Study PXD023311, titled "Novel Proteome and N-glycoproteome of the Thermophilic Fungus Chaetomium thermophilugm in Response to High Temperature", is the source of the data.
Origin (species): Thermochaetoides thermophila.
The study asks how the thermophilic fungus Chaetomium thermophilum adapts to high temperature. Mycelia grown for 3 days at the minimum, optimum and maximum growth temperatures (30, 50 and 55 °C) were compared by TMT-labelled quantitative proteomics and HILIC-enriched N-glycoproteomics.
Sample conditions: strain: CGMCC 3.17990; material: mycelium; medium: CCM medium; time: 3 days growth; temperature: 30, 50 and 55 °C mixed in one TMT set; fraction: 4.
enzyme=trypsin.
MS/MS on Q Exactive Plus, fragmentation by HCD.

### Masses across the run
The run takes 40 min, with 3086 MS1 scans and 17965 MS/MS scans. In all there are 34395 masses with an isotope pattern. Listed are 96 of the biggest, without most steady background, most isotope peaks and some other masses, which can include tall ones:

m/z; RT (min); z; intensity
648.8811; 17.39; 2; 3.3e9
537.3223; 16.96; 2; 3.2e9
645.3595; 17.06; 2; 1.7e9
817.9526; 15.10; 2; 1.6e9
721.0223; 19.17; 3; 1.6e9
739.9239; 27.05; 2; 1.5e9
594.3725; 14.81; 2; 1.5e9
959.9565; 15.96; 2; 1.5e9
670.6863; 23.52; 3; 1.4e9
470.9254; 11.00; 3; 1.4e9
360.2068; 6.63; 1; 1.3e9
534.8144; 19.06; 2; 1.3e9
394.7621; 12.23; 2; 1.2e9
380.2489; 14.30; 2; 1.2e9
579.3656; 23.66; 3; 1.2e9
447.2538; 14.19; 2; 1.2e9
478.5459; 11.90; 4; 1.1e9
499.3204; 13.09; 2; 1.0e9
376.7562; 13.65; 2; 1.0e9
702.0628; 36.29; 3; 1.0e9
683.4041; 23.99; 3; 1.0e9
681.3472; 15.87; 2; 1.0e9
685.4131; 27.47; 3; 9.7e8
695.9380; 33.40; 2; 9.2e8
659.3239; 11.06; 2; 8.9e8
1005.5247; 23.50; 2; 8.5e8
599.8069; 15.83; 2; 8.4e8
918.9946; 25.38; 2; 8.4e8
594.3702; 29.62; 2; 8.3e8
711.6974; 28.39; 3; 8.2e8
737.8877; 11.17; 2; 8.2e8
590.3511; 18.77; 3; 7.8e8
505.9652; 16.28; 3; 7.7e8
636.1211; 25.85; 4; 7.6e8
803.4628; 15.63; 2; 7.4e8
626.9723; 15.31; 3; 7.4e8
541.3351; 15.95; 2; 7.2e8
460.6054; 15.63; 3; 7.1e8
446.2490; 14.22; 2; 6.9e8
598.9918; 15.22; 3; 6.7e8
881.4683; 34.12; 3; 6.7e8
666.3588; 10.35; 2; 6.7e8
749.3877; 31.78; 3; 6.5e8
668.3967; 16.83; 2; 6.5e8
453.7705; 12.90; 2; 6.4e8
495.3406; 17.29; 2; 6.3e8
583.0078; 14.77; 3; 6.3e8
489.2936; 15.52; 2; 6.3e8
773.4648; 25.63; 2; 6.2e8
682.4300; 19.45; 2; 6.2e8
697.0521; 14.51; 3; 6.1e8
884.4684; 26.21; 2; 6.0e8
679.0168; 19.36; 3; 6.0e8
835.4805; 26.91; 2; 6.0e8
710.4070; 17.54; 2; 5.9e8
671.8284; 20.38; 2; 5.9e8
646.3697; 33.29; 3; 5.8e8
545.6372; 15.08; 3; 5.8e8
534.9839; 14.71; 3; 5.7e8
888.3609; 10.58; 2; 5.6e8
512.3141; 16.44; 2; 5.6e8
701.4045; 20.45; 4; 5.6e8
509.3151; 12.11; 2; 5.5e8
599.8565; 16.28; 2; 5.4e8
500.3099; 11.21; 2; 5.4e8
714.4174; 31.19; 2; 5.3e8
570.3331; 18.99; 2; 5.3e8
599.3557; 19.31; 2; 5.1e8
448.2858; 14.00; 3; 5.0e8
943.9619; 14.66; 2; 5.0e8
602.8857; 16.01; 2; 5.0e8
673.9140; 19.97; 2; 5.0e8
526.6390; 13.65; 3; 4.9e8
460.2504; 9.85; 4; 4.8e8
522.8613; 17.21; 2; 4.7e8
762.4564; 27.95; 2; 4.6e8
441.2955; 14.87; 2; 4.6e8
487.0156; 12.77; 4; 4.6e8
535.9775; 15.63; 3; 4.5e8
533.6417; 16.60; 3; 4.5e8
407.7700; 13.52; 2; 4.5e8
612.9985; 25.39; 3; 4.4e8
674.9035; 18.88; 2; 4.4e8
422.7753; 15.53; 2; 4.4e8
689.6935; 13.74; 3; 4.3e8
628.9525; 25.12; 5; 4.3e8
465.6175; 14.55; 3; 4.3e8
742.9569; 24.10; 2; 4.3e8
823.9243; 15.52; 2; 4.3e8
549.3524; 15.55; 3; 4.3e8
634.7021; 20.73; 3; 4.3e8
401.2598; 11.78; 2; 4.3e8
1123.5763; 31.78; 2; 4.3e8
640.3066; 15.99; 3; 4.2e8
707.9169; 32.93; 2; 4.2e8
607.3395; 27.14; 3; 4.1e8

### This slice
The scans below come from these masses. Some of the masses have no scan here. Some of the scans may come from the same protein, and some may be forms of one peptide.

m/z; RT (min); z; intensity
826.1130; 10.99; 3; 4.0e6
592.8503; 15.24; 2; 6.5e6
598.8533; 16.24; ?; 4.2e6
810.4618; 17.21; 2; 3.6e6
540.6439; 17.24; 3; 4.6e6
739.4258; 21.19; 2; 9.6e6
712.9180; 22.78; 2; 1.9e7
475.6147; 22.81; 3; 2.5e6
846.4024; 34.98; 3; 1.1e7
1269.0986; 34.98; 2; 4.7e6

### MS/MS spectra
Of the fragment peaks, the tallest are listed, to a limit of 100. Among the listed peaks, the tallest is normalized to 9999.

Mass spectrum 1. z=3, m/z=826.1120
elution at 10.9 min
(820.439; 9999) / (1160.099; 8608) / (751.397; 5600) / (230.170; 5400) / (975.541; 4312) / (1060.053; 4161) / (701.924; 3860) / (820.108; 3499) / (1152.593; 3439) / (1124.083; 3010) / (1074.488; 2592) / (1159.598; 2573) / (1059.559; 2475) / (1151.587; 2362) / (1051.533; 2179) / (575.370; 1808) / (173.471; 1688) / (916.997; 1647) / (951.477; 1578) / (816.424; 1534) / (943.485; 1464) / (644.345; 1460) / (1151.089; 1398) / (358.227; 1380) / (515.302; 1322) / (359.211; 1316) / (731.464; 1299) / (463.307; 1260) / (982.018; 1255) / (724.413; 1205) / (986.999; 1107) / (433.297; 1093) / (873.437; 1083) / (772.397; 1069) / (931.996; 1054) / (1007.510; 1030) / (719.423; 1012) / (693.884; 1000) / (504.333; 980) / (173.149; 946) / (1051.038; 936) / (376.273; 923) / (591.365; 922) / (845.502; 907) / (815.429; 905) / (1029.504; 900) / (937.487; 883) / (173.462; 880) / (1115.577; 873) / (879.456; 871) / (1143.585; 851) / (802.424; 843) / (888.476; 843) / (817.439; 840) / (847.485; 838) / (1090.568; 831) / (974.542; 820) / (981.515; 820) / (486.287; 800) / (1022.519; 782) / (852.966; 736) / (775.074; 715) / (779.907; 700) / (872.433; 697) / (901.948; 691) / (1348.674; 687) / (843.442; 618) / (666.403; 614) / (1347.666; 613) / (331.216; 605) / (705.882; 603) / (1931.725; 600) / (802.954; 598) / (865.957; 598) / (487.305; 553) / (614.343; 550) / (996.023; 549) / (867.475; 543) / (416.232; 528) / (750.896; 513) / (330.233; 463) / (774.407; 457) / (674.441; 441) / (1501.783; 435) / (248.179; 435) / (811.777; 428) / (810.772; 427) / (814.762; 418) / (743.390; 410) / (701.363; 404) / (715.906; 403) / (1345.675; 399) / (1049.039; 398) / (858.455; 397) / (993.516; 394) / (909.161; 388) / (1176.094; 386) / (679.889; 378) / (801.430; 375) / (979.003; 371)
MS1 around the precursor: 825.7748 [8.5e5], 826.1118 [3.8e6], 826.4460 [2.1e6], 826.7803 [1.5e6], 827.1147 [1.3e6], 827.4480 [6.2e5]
Fragment matches:
* 376.273 = y1
* 463.307 = y2
* 591.365 = y3
* 719.423 = y4
* 847.485 = y5
* 975.541 = y7
* 1090.568 = y8
* 724.413 = y9 2+
* 817.439 = y11 2+
* 852.966 = y12 2+
* 888.476 = y13 2+
* 916.997 = y14 2+
* 981.515 = y15 2+
* 1059.559 = y17 2+
* 359.211 = b1
* 416.232 = b2
* 515.302 = b3
* 644.345 = b4
* 701.363 = b5
* 772.397 = b6
* 843.442 = b7
* 1029.504 = b9
* 693.884 = b10 2+
* 1501.783 = b11
* 751.397 = b11 2+
* 779.907 = b12 2+
* 815.429 = b13 2+
* 879.456 = b14 2+
* 943.485 = b15 2+
* 1007.510 = b16 2+
* 1051.038 = b17 2+
* 715.906 = y9-NH3 2+
* 331.216 = a1
* 487.305 = a3
* 820.108 = precursor-H2O 3+
* 820.439 = precursor-NH3 3+
* 230.170 = intact tag
* 982.018 = y15 2+ isotope
* 1051.533 = b17 2+ isotope
* 1060.053 = y17 2+ isotope
Peptide: (tmt)-EGVEGAAGEK(tmt)DGAQQQSK(tmt)
Probability correct: 0.99
Runners-up: none found

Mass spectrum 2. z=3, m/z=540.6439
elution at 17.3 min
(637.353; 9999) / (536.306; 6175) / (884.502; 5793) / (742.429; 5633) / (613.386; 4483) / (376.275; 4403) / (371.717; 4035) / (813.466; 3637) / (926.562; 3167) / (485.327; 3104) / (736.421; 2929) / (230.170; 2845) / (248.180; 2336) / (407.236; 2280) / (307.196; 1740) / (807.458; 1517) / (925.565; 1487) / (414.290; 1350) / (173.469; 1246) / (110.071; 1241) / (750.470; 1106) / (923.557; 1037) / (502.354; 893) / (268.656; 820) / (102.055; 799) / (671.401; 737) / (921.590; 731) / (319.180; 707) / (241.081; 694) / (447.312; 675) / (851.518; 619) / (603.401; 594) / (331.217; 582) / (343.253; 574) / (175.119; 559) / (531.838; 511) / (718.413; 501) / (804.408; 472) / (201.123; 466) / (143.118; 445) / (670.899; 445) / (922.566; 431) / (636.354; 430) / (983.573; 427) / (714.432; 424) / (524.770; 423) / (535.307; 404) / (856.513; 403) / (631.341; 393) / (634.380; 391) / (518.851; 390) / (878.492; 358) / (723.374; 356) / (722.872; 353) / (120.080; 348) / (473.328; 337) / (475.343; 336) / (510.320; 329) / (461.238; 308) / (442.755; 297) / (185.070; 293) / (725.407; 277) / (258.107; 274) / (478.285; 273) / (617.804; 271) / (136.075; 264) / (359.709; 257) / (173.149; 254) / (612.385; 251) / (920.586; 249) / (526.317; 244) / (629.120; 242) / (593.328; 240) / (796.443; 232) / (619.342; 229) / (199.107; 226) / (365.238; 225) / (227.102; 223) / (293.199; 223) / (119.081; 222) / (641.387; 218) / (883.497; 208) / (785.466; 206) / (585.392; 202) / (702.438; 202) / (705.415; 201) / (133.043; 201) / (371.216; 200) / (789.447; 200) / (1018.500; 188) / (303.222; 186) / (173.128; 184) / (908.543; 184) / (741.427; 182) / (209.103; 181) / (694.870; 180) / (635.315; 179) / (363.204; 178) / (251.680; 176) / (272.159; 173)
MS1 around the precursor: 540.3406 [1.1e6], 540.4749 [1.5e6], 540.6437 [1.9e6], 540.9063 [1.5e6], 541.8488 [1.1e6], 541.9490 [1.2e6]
Fragment matches:
* 376.275 = y1
* 536.306 = y2
* 268.656 = y2 2+
* 637.353 = y3
* 319.180 = y3 2+
* 736.421 = y4
* 807.458 = y5
* 878.492 = y6
* 343.253 = b1
* 414.290 = b2
* 485.327 = b3
* 613.386 = b4
* 742.429 = b5
* 813.466 = b6
* 884.502 = b7
* 983.573 = b8
* 619.342 = y3-H2O
* 718.413 = y4-H2O
* 359.709 = y4-H2O 2+
* 789.447 = y5-H2O
* 725.407 = b5-NH3
* 796.443 = b6-NH3
* 585.392 = a4
* 714.432 = a5
* 785.466 = a6
* 856.513 = a7
* 173.128 = internal VT-CO
* 201.123 = internal VT
* 258.107 = internal QE
* 272.159 = internal AVT
* 102.055 = imm E
* 133.043 = imm C(cam)
* 230.170 = intact tag
Peptide: (tmt)-LAAQEAAVTC(cam)K(tmt)
Probability correct: 0.99
Runners-up: none found

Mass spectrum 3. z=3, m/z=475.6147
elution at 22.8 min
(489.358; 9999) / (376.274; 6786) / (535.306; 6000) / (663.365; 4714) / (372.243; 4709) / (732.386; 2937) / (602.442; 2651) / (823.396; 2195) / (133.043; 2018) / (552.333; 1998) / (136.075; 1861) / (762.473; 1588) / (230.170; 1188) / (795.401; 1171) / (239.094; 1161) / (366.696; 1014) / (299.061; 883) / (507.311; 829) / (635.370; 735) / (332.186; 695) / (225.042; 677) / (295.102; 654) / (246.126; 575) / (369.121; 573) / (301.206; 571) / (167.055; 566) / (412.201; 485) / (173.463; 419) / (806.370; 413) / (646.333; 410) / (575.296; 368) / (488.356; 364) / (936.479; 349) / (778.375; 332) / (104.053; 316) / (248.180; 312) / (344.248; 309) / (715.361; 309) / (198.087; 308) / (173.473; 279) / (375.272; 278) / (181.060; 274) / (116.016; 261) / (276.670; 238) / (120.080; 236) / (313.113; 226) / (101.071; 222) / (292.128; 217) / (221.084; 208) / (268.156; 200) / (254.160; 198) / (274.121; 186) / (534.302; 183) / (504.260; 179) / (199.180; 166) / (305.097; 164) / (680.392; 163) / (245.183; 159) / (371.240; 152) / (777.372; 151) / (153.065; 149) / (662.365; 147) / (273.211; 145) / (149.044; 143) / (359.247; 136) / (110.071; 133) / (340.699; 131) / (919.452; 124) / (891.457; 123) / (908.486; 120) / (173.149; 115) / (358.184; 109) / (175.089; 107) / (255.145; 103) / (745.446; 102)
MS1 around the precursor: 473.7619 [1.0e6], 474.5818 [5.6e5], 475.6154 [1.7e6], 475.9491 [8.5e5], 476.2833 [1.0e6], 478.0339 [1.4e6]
Fragment matches:
* 376.274 = y1
* 489.358 = y2
* 245.183 = y2 2+
* 602.442 = y3
* 762.473 = y4
* 301.206 = b1
* 372.243 = b2
* 535.306 = b3
* 663.365 = b4
* 823.396 = b5
* 936.479 = b6
* 359.247 = y1-NH3
* 745.446 = y4-NH3
* 646.333 = b4-NH3
* 806.370 = b5-NH3
* 919.452 = b6-NH3
* 273.211 = a1
* 344.248 = a2
* 507.311 = a3
* 635.370 = a4
* 795.401 = a5
* 908.486 = a6
* 246.126 = internal C(cam)L-CO
* 274.121 = internal C(cam)L
* 292.128 = internal YQ
* 101.071 = imm Q
* 133.043 = imm C(cam)
* 136.075 = imm Y
* 230.170 = intact tag
Peptide: (tmt)-AAYQC(cam)LLK(tmt)
Probability correct: 0.99
Runners-up: none found

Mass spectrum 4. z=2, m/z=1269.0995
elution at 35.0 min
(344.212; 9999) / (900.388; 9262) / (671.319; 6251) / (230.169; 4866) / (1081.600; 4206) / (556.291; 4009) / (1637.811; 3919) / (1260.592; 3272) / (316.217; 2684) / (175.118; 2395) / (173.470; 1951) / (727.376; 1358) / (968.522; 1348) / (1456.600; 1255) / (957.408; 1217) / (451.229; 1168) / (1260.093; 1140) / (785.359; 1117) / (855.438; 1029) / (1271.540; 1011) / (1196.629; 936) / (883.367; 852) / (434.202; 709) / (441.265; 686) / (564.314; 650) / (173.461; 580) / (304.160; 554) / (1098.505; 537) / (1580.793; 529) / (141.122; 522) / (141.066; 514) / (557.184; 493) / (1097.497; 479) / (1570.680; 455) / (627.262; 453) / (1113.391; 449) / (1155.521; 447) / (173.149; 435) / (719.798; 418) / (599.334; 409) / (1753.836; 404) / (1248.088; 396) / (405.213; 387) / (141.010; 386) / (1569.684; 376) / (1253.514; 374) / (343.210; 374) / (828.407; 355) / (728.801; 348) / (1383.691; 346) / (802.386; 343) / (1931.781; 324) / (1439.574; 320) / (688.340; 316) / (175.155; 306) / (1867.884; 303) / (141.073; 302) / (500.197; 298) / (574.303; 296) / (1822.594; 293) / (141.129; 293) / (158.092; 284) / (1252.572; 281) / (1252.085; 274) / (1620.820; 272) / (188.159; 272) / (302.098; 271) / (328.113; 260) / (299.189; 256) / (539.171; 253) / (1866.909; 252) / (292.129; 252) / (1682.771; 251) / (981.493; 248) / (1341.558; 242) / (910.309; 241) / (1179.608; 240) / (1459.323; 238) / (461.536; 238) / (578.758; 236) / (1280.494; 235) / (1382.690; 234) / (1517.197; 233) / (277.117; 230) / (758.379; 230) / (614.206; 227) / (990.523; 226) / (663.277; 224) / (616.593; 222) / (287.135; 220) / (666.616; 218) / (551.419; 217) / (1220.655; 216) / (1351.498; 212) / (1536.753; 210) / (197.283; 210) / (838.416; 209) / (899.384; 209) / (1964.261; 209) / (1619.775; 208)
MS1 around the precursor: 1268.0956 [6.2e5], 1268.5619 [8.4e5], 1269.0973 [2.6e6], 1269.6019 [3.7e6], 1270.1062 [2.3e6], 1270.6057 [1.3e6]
Fragment matches:
* 175.118 = y1
* 304.160 = y2
* 451.229 = y3
* 564.314 = y4
* 727.376 = y5
* 855.438 = y6
* 968.522 = y7
* 1081.600 = y8
* 1196.629 = y9
* 1382.690 = y11
* 1580.793 = y13
* 1637.811 = y14
* 1097.497 = y19 2+
* 344.212 = b1
* 441.265 = b2
* 556.291 = b3
* 671.319 = b4
* 785.359 = b5
* 900.388 = b6
* 957.408 = b7
* 1456.600 = b12
* 1569.684 = b13
* 1682.771 = b14
* 158.092 = y1-NH3
* 287.135 = y2-NH3
* 434.202 = y3-NH3
* 838.416 = y6-NH3
* 1179.608 = y9-NH3
* 883.367 = b6-NH3
* 1253.514 = b10-NH3
* 1439.574 = b12-NH3
* 316.217 = a1
* 1260.093 = precursor-H2O 2+
* 1260.592 = precursor-NH3 2+
* 277.117 = internal FE
* 292.129 = internal QY
* 302.098 = internal DAD
* 328.113 = internal PDD
* 405.213 = internal LQY
* 500.197 = internal PTDAD
* 557.184 = internal PDDND
* 614.206 = internal PDDNDG
* 230.169 = intact tag
* 1383.691 = y11 isotope
* 1570.680 = b13 isotope
Peptide: (tmt)-NPDDNDGPTDADILQYIFER
Probability correct: 0.99
Runners-up: none found

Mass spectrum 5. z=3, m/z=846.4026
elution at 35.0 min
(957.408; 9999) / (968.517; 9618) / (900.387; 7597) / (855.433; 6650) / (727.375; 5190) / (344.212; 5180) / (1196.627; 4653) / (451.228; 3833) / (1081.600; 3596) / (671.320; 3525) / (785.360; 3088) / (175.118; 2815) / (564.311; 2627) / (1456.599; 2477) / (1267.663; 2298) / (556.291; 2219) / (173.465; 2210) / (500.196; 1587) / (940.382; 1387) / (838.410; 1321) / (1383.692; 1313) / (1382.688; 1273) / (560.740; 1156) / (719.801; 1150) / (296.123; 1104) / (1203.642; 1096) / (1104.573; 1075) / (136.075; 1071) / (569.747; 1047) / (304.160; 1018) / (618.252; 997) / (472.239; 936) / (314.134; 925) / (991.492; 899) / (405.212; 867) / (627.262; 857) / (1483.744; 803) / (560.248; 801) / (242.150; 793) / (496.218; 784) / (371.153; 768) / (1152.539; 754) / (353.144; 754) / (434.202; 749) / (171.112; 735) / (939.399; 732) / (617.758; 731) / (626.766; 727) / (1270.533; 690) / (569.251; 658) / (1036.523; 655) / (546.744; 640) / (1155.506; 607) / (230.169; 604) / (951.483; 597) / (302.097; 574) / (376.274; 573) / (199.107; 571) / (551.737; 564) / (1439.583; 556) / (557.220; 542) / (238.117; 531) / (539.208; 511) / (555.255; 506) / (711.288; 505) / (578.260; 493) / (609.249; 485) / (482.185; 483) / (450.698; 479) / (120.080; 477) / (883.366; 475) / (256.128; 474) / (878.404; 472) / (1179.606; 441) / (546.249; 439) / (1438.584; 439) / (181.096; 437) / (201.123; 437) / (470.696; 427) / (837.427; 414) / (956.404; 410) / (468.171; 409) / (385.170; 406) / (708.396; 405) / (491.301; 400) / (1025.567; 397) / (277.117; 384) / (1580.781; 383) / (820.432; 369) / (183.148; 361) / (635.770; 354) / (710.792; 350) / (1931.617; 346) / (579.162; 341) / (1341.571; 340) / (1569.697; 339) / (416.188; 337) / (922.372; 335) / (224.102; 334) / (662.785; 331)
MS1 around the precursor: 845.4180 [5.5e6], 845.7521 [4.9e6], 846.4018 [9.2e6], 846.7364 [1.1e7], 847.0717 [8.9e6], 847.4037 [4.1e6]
The same neutral mass as scan 4, in a different charge state and at about the same time. The peaks in common include scan 4's y4, y5, y6, y7, y8, y9, y11 and y13.
Fragment matches:
* 175.118 = y1
* 304.160 = y2
* 451.228 = y3
* 564.311 = y4
* 727.375 = y5
* 855.433 = y6
* 968.517 = y7
* 1081.600 = y8
* 1196.627 = y9
* 1267.663 = y10
* 1382.688 = y11
* 1483.744 = y12
* 1580.781 = y13
* 344.212 = b1
* 556.291 = b3
* 671.320 = b4
* 785.360 = b5
* 900.387 = b6
* 957.408 = b7
* 1155.506 = b9
* 1270.533 = b10
* 1341.571 = b11
* 1456.599 = b12
* 434.202 = y3-NH3
* 837.427 = y6-H2O
* 838.410 = y6-NH3
* 951.483 = y7-NH3
* 1179.606 = y9-NH3
* 883.366 = b6-NH3
* 939.399 = b7-H2O
* 940.382 = b7-NH3
* 1438.584 = b12-H2O
* 1439.583 = b12-NH3
* 171.112 = internal PT-CO
* 181.096 = internal PT-H2O
* 199.107 = internal PT
* 238.117 = internal GPT-H2O
* 242.150 = internal LQ
* 256.128 = internal GPT
* 277.117 = internal FE
* 296.123 = internal PTD-H2O
* 302.097 = internal DAD
* 314.134 = internal PTD
* 371.153 = internal DGPT
* 385.170 = internal PTDA
* 405.212 = internal LQY
* 500.196 = internal PTDAD
* 120.080 = imm F
* 136.075 = imm Y
* 230.169 = intact tag
* 1383.692 = y11 isotope
Peptide: (tmt)-NPDDNDGPTDADILQYIFER
Probability correct: 0.99
Runners-up: none found

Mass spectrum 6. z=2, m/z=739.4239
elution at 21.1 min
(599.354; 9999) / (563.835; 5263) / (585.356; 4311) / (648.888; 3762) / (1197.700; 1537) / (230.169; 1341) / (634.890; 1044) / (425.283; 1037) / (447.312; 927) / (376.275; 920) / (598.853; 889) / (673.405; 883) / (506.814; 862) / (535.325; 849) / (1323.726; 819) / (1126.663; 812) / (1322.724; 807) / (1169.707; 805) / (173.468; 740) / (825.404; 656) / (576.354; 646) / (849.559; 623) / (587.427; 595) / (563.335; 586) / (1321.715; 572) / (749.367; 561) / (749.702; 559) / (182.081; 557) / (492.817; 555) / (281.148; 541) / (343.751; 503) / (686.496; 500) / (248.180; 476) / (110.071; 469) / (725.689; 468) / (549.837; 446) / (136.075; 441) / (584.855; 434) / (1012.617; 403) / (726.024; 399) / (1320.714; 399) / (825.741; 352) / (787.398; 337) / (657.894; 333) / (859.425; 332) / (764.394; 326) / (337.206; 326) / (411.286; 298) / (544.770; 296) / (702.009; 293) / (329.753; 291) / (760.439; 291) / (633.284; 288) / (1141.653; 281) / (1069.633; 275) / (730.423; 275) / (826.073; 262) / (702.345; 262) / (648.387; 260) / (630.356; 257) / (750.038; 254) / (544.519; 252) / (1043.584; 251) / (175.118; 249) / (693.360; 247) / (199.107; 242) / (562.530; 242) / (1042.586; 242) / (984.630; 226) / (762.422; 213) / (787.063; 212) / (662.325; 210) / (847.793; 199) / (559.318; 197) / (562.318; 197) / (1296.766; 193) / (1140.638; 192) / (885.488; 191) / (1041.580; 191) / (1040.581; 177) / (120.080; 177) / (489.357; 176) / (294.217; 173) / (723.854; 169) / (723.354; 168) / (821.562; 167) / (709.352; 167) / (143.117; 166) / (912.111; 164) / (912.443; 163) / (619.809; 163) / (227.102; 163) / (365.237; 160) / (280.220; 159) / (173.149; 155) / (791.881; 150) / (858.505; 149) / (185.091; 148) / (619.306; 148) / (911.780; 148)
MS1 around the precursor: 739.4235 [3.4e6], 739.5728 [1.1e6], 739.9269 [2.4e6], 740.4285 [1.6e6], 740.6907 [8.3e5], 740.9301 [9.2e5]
Fragment matches:
* 182.081 = y1
* 281.148 = y2
* 587.427 = b1
* 686.496 = b2
* 849.559 = b3
* 1012.617 = b4
* 506.814 = b4 2+
* 1069.633 = b5
* 535.325 = b5 2+
* 1126.663 = b6
* 563.835 = b6 2+
* 1197.700 = b7
* 599.354 = b7 2+
* 1296.766 = b8
* 648.888 = b8 2+
* 821.562 = a3
* 984.630 = a4
* 1169.707 = a7
* 730.423 = precursor-H2O 2+
* 136.075 = imm Y
* 230.169 = intact tag
Peptide: (tmt)-K(tmt)VYYGGAVY
Probability correct: 0.99
Runners-up: none found

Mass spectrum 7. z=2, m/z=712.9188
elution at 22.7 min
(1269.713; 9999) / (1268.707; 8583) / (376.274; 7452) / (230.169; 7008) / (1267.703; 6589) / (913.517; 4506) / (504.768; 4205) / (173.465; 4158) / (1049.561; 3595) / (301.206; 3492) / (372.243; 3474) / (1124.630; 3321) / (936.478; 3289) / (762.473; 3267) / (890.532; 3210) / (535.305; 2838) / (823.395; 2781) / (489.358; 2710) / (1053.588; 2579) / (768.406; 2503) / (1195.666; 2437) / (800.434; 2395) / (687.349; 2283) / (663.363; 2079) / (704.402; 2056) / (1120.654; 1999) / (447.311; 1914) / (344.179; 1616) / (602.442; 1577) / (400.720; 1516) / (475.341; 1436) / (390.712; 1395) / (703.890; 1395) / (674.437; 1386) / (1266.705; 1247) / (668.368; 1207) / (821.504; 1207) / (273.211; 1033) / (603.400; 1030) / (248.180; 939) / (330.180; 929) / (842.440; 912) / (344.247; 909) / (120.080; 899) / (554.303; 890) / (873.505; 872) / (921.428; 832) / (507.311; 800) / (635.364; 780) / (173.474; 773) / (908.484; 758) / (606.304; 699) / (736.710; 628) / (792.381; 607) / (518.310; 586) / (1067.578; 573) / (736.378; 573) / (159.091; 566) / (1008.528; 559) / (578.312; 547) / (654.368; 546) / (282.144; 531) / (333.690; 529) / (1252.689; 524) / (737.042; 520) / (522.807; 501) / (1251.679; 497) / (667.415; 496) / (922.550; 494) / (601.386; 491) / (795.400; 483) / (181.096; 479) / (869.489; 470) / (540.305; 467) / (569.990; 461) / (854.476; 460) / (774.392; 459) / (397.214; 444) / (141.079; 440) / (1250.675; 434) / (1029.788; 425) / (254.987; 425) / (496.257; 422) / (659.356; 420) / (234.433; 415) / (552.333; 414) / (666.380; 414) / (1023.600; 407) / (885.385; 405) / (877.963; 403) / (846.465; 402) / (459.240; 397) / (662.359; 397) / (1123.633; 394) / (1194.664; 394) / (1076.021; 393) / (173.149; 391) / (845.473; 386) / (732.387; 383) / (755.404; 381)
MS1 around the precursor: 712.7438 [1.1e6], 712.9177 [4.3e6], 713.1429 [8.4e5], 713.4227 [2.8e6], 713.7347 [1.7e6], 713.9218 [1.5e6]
Same neutral mass as scan 3, at another charge and at about the same time. Recurring here: scan 3's b3, b4, b5, b6, y1, y2, y3 and y4.
Fragment matches:
* 376.274 = y1
* 489.358 = y2
* 602.442 = y3
* 762.473 = y4
* 890.532 = y5
* 1053.588 = y6
* 1124.630 = y7
* 301.206 = b1
* 372.243 = b2
* 535.305 = b3
* 663.363 = b4
* 823.395 = b5
* 936.478 = b6
* 1049.561 = b7
* 873.505 = y5-NH3
* 554.303 = y7-NH3 2+
* 273.211 = a1
* 344.247 = a2
* 507.311 = a3
* 795.400 = a5
* 908.484 = a6
* 704.402 = precursor-NH3 2+
* 230.169 = intact tag
Peptide: (tmt)-AAYQC(cam)LLK(tmt)
Probability correct: 0.99
Runners-up: none found

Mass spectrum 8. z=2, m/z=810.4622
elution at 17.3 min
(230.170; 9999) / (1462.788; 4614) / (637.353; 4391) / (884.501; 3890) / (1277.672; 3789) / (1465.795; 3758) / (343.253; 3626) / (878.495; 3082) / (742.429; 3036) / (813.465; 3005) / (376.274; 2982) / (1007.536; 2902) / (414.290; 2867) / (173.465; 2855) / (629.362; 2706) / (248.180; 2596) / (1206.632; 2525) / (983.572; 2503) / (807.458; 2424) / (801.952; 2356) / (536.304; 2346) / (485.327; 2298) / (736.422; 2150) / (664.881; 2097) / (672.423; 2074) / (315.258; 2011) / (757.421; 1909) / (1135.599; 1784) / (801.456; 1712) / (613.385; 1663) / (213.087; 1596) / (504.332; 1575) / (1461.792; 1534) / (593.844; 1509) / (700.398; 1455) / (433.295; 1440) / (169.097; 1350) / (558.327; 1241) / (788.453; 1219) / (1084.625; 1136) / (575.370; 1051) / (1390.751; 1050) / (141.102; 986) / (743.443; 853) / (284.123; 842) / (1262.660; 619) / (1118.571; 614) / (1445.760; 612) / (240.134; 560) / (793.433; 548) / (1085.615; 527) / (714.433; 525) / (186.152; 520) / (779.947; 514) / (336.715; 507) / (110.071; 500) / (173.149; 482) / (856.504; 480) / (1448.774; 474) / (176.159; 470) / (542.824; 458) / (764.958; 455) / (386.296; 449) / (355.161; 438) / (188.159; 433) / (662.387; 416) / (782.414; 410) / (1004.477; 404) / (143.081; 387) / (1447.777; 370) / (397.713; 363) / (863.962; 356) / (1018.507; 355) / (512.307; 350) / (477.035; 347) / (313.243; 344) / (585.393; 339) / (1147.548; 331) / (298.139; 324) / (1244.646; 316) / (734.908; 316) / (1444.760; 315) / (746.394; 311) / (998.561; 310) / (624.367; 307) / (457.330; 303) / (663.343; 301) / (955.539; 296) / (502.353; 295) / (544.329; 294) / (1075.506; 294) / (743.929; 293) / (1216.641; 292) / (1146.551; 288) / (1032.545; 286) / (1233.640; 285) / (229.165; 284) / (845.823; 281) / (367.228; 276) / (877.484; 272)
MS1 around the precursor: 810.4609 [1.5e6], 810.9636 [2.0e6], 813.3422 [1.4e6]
Same neutral mass as scan 2, at another charge and at about the same time. The peaks in common include that scan's b7, b8, y1, y2, y3, y4, y5 and y6.
Fragment matches:
* 376.274 = y1
* 536.304 = y2
* 637.353 = y3
* 736.422 = y4
* 807.458 = y5
* 878.495 = y6
* 1007.536 = y7
* 1135.599 = y8
* 1206.632 = y9
* 1277.672 = y10
* 343.253 = b1
* 414.290 = b2
* 485.327 = b3
* 613.385 = b4
* 742.429 = b5
* 813.465 = b6
* 884.501 = b7
* 983.572 = b8
* 1084.625 = b9
* 1244.646 = b10
* 1118.571 = y8-NH3
* 315.258 = a1
* 386.296 = a2
* 457.330 = a3
* 585.393 = a4
* 714.433 = a5
* 856.504 = a7
* 801.456 = precursor-H2O 2+
* 801.952 = precursor-NH3 2+
* 143.081 = internal AA
* 230.170 = intact tag
Peptide: (tmt)-LAAQEAAVTC(cam)K(tmt)
Probability correct: 0.99
Runners-up: none found

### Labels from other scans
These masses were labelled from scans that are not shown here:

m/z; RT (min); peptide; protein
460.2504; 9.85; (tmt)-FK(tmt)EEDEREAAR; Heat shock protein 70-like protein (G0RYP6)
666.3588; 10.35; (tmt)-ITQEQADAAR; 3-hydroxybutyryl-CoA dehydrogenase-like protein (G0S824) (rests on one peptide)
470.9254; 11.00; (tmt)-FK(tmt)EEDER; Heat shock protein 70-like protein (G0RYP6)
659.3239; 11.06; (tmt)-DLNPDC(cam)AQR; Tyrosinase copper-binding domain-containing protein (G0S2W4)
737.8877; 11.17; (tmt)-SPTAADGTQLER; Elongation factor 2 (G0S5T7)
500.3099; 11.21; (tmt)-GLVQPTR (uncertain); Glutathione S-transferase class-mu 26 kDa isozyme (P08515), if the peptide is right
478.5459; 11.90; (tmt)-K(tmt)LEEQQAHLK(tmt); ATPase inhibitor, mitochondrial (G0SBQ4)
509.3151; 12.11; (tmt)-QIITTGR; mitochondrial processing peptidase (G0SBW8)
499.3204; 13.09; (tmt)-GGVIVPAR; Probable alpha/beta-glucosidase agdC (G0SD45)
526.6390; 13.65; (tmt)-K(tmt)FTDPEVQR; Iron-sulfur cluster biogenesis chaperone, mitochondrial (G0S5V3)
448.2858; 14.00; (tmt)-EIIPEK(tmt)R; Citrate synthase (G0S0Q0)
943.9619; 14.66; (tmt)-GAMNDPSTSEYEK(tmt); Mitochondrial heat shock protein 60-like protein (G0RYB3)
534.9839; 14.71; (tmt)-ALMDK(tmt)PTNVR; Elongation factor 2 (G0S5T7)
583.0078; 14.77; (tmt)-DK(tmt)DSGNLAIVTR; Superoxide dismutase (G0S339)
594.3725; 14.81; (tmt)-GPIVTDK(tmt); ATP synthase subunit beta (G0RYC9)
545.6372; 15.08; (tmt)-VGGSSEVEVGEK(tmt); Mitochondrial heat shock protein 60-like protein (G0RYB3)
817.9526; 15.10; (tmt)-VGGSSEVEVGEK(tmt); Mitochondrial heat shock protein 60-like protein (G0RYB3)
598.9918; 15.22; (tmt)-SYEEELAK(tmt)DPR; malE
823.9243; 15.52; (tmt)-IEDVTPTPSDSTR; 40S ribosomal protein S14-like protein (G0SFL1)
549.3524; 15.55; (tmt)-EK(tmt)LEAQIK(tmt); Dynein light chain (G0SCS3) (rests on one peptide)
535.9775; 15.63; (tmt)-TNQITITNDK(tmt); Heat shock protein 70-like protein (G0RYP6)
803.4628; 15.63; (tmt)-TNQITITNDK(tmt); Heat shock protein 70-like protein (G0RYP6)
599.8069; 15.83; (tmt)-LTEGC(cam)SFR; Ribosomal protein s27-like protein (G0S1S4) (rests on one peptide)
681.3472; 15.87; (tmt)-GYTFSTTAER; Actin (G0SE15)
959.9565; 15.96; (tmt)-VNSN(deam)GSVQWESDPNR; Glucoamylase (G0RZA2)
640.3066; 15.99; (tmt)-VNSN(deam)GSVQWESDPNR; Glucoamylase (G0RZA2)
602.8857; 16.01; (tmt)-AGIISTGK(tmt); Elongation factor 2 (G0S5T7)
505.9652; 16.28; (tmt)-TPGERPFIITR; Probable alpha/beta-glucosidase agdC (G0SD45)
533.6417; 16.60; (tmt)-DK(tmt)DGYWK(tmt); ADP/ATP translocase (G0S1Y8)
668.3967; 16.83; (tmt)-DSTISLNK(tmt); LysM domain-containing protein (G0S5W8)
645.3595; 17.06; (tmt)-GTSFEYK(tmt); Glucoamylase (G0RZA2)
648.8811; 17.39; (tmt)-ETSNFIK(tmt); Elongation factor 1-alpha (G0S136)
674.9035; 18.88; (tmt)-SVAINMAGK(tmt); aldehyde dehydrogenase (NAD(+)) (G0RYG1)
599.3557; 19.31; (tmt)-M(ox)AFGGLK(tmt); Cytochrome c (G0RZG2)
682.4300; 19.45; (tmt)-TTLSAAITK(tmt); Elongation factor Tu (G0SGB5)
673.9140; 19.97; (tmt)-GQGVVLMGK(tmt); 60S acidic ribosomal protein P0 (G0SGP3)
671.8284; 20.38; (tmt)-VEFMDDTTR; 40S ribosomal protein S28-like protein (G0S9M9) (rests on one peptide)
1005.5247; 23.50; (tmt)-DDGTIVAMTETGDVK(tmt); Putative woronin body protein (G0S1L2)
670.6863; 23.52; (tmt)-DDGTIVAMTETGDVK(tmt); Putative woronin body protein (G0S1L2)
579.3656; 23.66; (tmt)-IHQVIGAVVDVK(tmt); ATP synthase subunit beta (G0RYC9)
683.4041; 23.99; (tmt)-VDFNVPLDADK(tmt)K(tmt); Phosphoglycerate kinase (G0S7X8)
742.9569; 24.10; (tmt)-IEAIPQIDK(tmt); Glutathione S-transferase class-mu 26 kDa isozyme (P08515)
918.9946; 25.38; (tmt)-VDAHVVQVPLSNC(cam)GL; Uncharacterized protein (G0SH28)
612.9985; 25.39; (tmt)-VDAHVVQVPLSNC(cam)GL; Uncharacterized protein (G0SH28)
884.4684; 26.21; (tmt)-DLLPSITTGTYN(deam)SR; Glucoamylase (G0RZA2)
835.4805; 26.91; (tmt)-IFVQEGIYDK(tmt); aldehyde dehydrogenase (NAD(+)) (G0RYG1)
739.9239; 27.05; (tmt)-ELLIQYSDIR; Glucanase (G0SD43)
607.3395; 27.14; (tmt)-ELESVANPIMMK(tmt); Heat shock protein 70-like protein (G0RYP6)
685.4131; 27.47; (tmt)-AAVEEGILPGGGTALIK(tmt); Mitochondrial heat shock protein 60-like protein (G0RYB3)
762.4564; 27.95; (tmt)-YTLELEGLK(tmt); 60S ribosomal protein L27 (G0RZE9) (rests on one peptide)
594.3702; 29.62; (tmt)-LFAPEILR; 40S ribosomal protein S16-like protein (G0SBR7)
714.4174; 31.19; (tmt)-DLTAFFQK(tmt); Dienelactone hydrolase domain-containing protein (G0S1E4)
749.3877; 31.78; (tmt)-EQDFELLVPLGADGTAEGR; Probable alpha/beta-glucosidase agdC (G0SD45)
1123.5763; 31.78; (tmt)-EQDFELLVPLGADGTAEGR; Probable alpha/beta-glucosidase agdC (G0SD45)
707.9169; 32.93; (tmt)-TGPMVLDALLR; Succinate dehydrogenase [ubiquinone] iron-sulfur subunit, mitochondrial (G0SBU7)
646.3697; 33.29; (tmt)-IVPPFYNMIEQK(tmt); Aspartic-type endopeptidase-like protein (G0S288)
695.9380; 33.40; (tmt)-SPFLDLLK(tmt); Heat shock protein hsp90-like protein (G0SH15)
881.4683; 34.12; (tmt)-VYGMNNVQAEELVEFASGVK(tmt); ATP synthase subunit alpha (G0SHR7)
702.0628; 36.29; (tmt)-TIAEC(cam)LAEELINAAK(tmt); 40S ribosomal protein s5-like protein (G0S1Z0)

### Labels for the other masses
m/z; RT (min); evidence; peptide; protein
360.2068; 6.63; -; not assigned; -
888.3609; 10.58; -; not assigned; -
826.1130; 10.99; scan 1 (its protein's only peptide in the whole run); (tmt)-EGVEGAAGEK(tmt)DGAQQQSK(tmt); Chromatin assembly factor 1-like protein (G0SD74) (rests on one peptide)
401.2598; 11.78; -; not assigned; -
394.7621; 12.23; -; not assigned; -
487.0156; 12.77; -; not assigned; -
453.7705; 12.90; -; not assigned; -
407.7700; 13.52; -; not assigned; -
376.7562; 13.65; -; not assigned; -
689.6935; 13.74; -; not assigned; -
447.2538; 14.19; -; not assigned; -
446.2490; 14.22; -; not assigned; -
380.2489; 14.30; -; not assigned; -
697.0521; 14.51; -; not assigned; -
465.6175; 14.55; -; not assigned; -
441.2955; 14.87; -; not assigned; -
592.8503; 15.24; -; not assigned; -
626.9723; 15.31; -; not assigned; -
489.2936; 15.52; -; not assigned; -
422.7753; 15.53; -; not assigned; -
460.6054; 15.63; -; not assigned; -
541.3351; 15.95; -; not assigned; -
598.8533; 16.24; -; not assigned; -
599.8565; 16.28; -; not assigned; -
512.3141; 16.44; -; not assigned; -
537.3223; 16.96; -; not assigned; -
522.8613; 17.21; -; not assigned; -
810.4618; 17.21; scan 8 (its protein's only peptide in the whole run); (tmt)-LAAQEAAVTC(cam)K(tmt); Bola-like protein (G0SCU2) (rests on one peptide)
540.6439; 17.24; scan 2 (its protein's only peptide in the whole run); (tmt)-LAAQEAAVTC(cam)K(tmt); Bola-like protein (G0SCU2) (rests on one peptide)
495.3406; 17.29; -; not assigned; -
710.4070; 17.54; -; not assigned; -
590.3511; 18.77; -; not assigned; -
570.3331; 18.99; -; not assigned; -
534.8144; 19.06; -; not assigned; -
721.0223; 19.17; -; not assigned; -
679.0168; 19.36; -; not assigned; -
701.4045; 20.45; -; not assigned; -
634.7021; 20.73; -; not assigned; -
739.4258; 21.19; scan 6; (tmt)-K(tmt)VYYGGAVY; Small ribosomal subunit protein uS5m (G0RY75)
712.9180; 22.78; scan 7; (tmt)-AAYQC(cam)LLK(tmt); Small ribosomal subunit protein uS5m (G0RY75)
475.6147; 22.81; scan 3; (tmt)-AAYQC(cam)LLK(tmt); Small ribosomal subunit protein uS5m (G0RY75)
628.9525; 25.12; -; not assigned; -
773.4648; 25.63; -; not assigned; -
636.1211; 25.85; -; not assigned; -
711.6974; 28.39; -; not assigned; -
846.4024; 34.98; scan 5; (tmt)-NPDDNDGPTDADILQYIFER; Small ribosomal subunit protein uS5m (G0RY75)
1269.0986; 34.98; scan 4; (tmt)-NPDDNDGPTDADILQYIFER; Small ribosomal subunit protein uS5m (G0RY75)

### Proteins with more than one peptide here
- Scans 3, 4, 5, 6 and 7: 3 peptides of Small ribosomal subunit protein uS5m (CTHT_0005690, G0RY75, Chaetomium thermophilum). These scans cover residues 244-263, 455-462 and 482-490 of its 490 residues.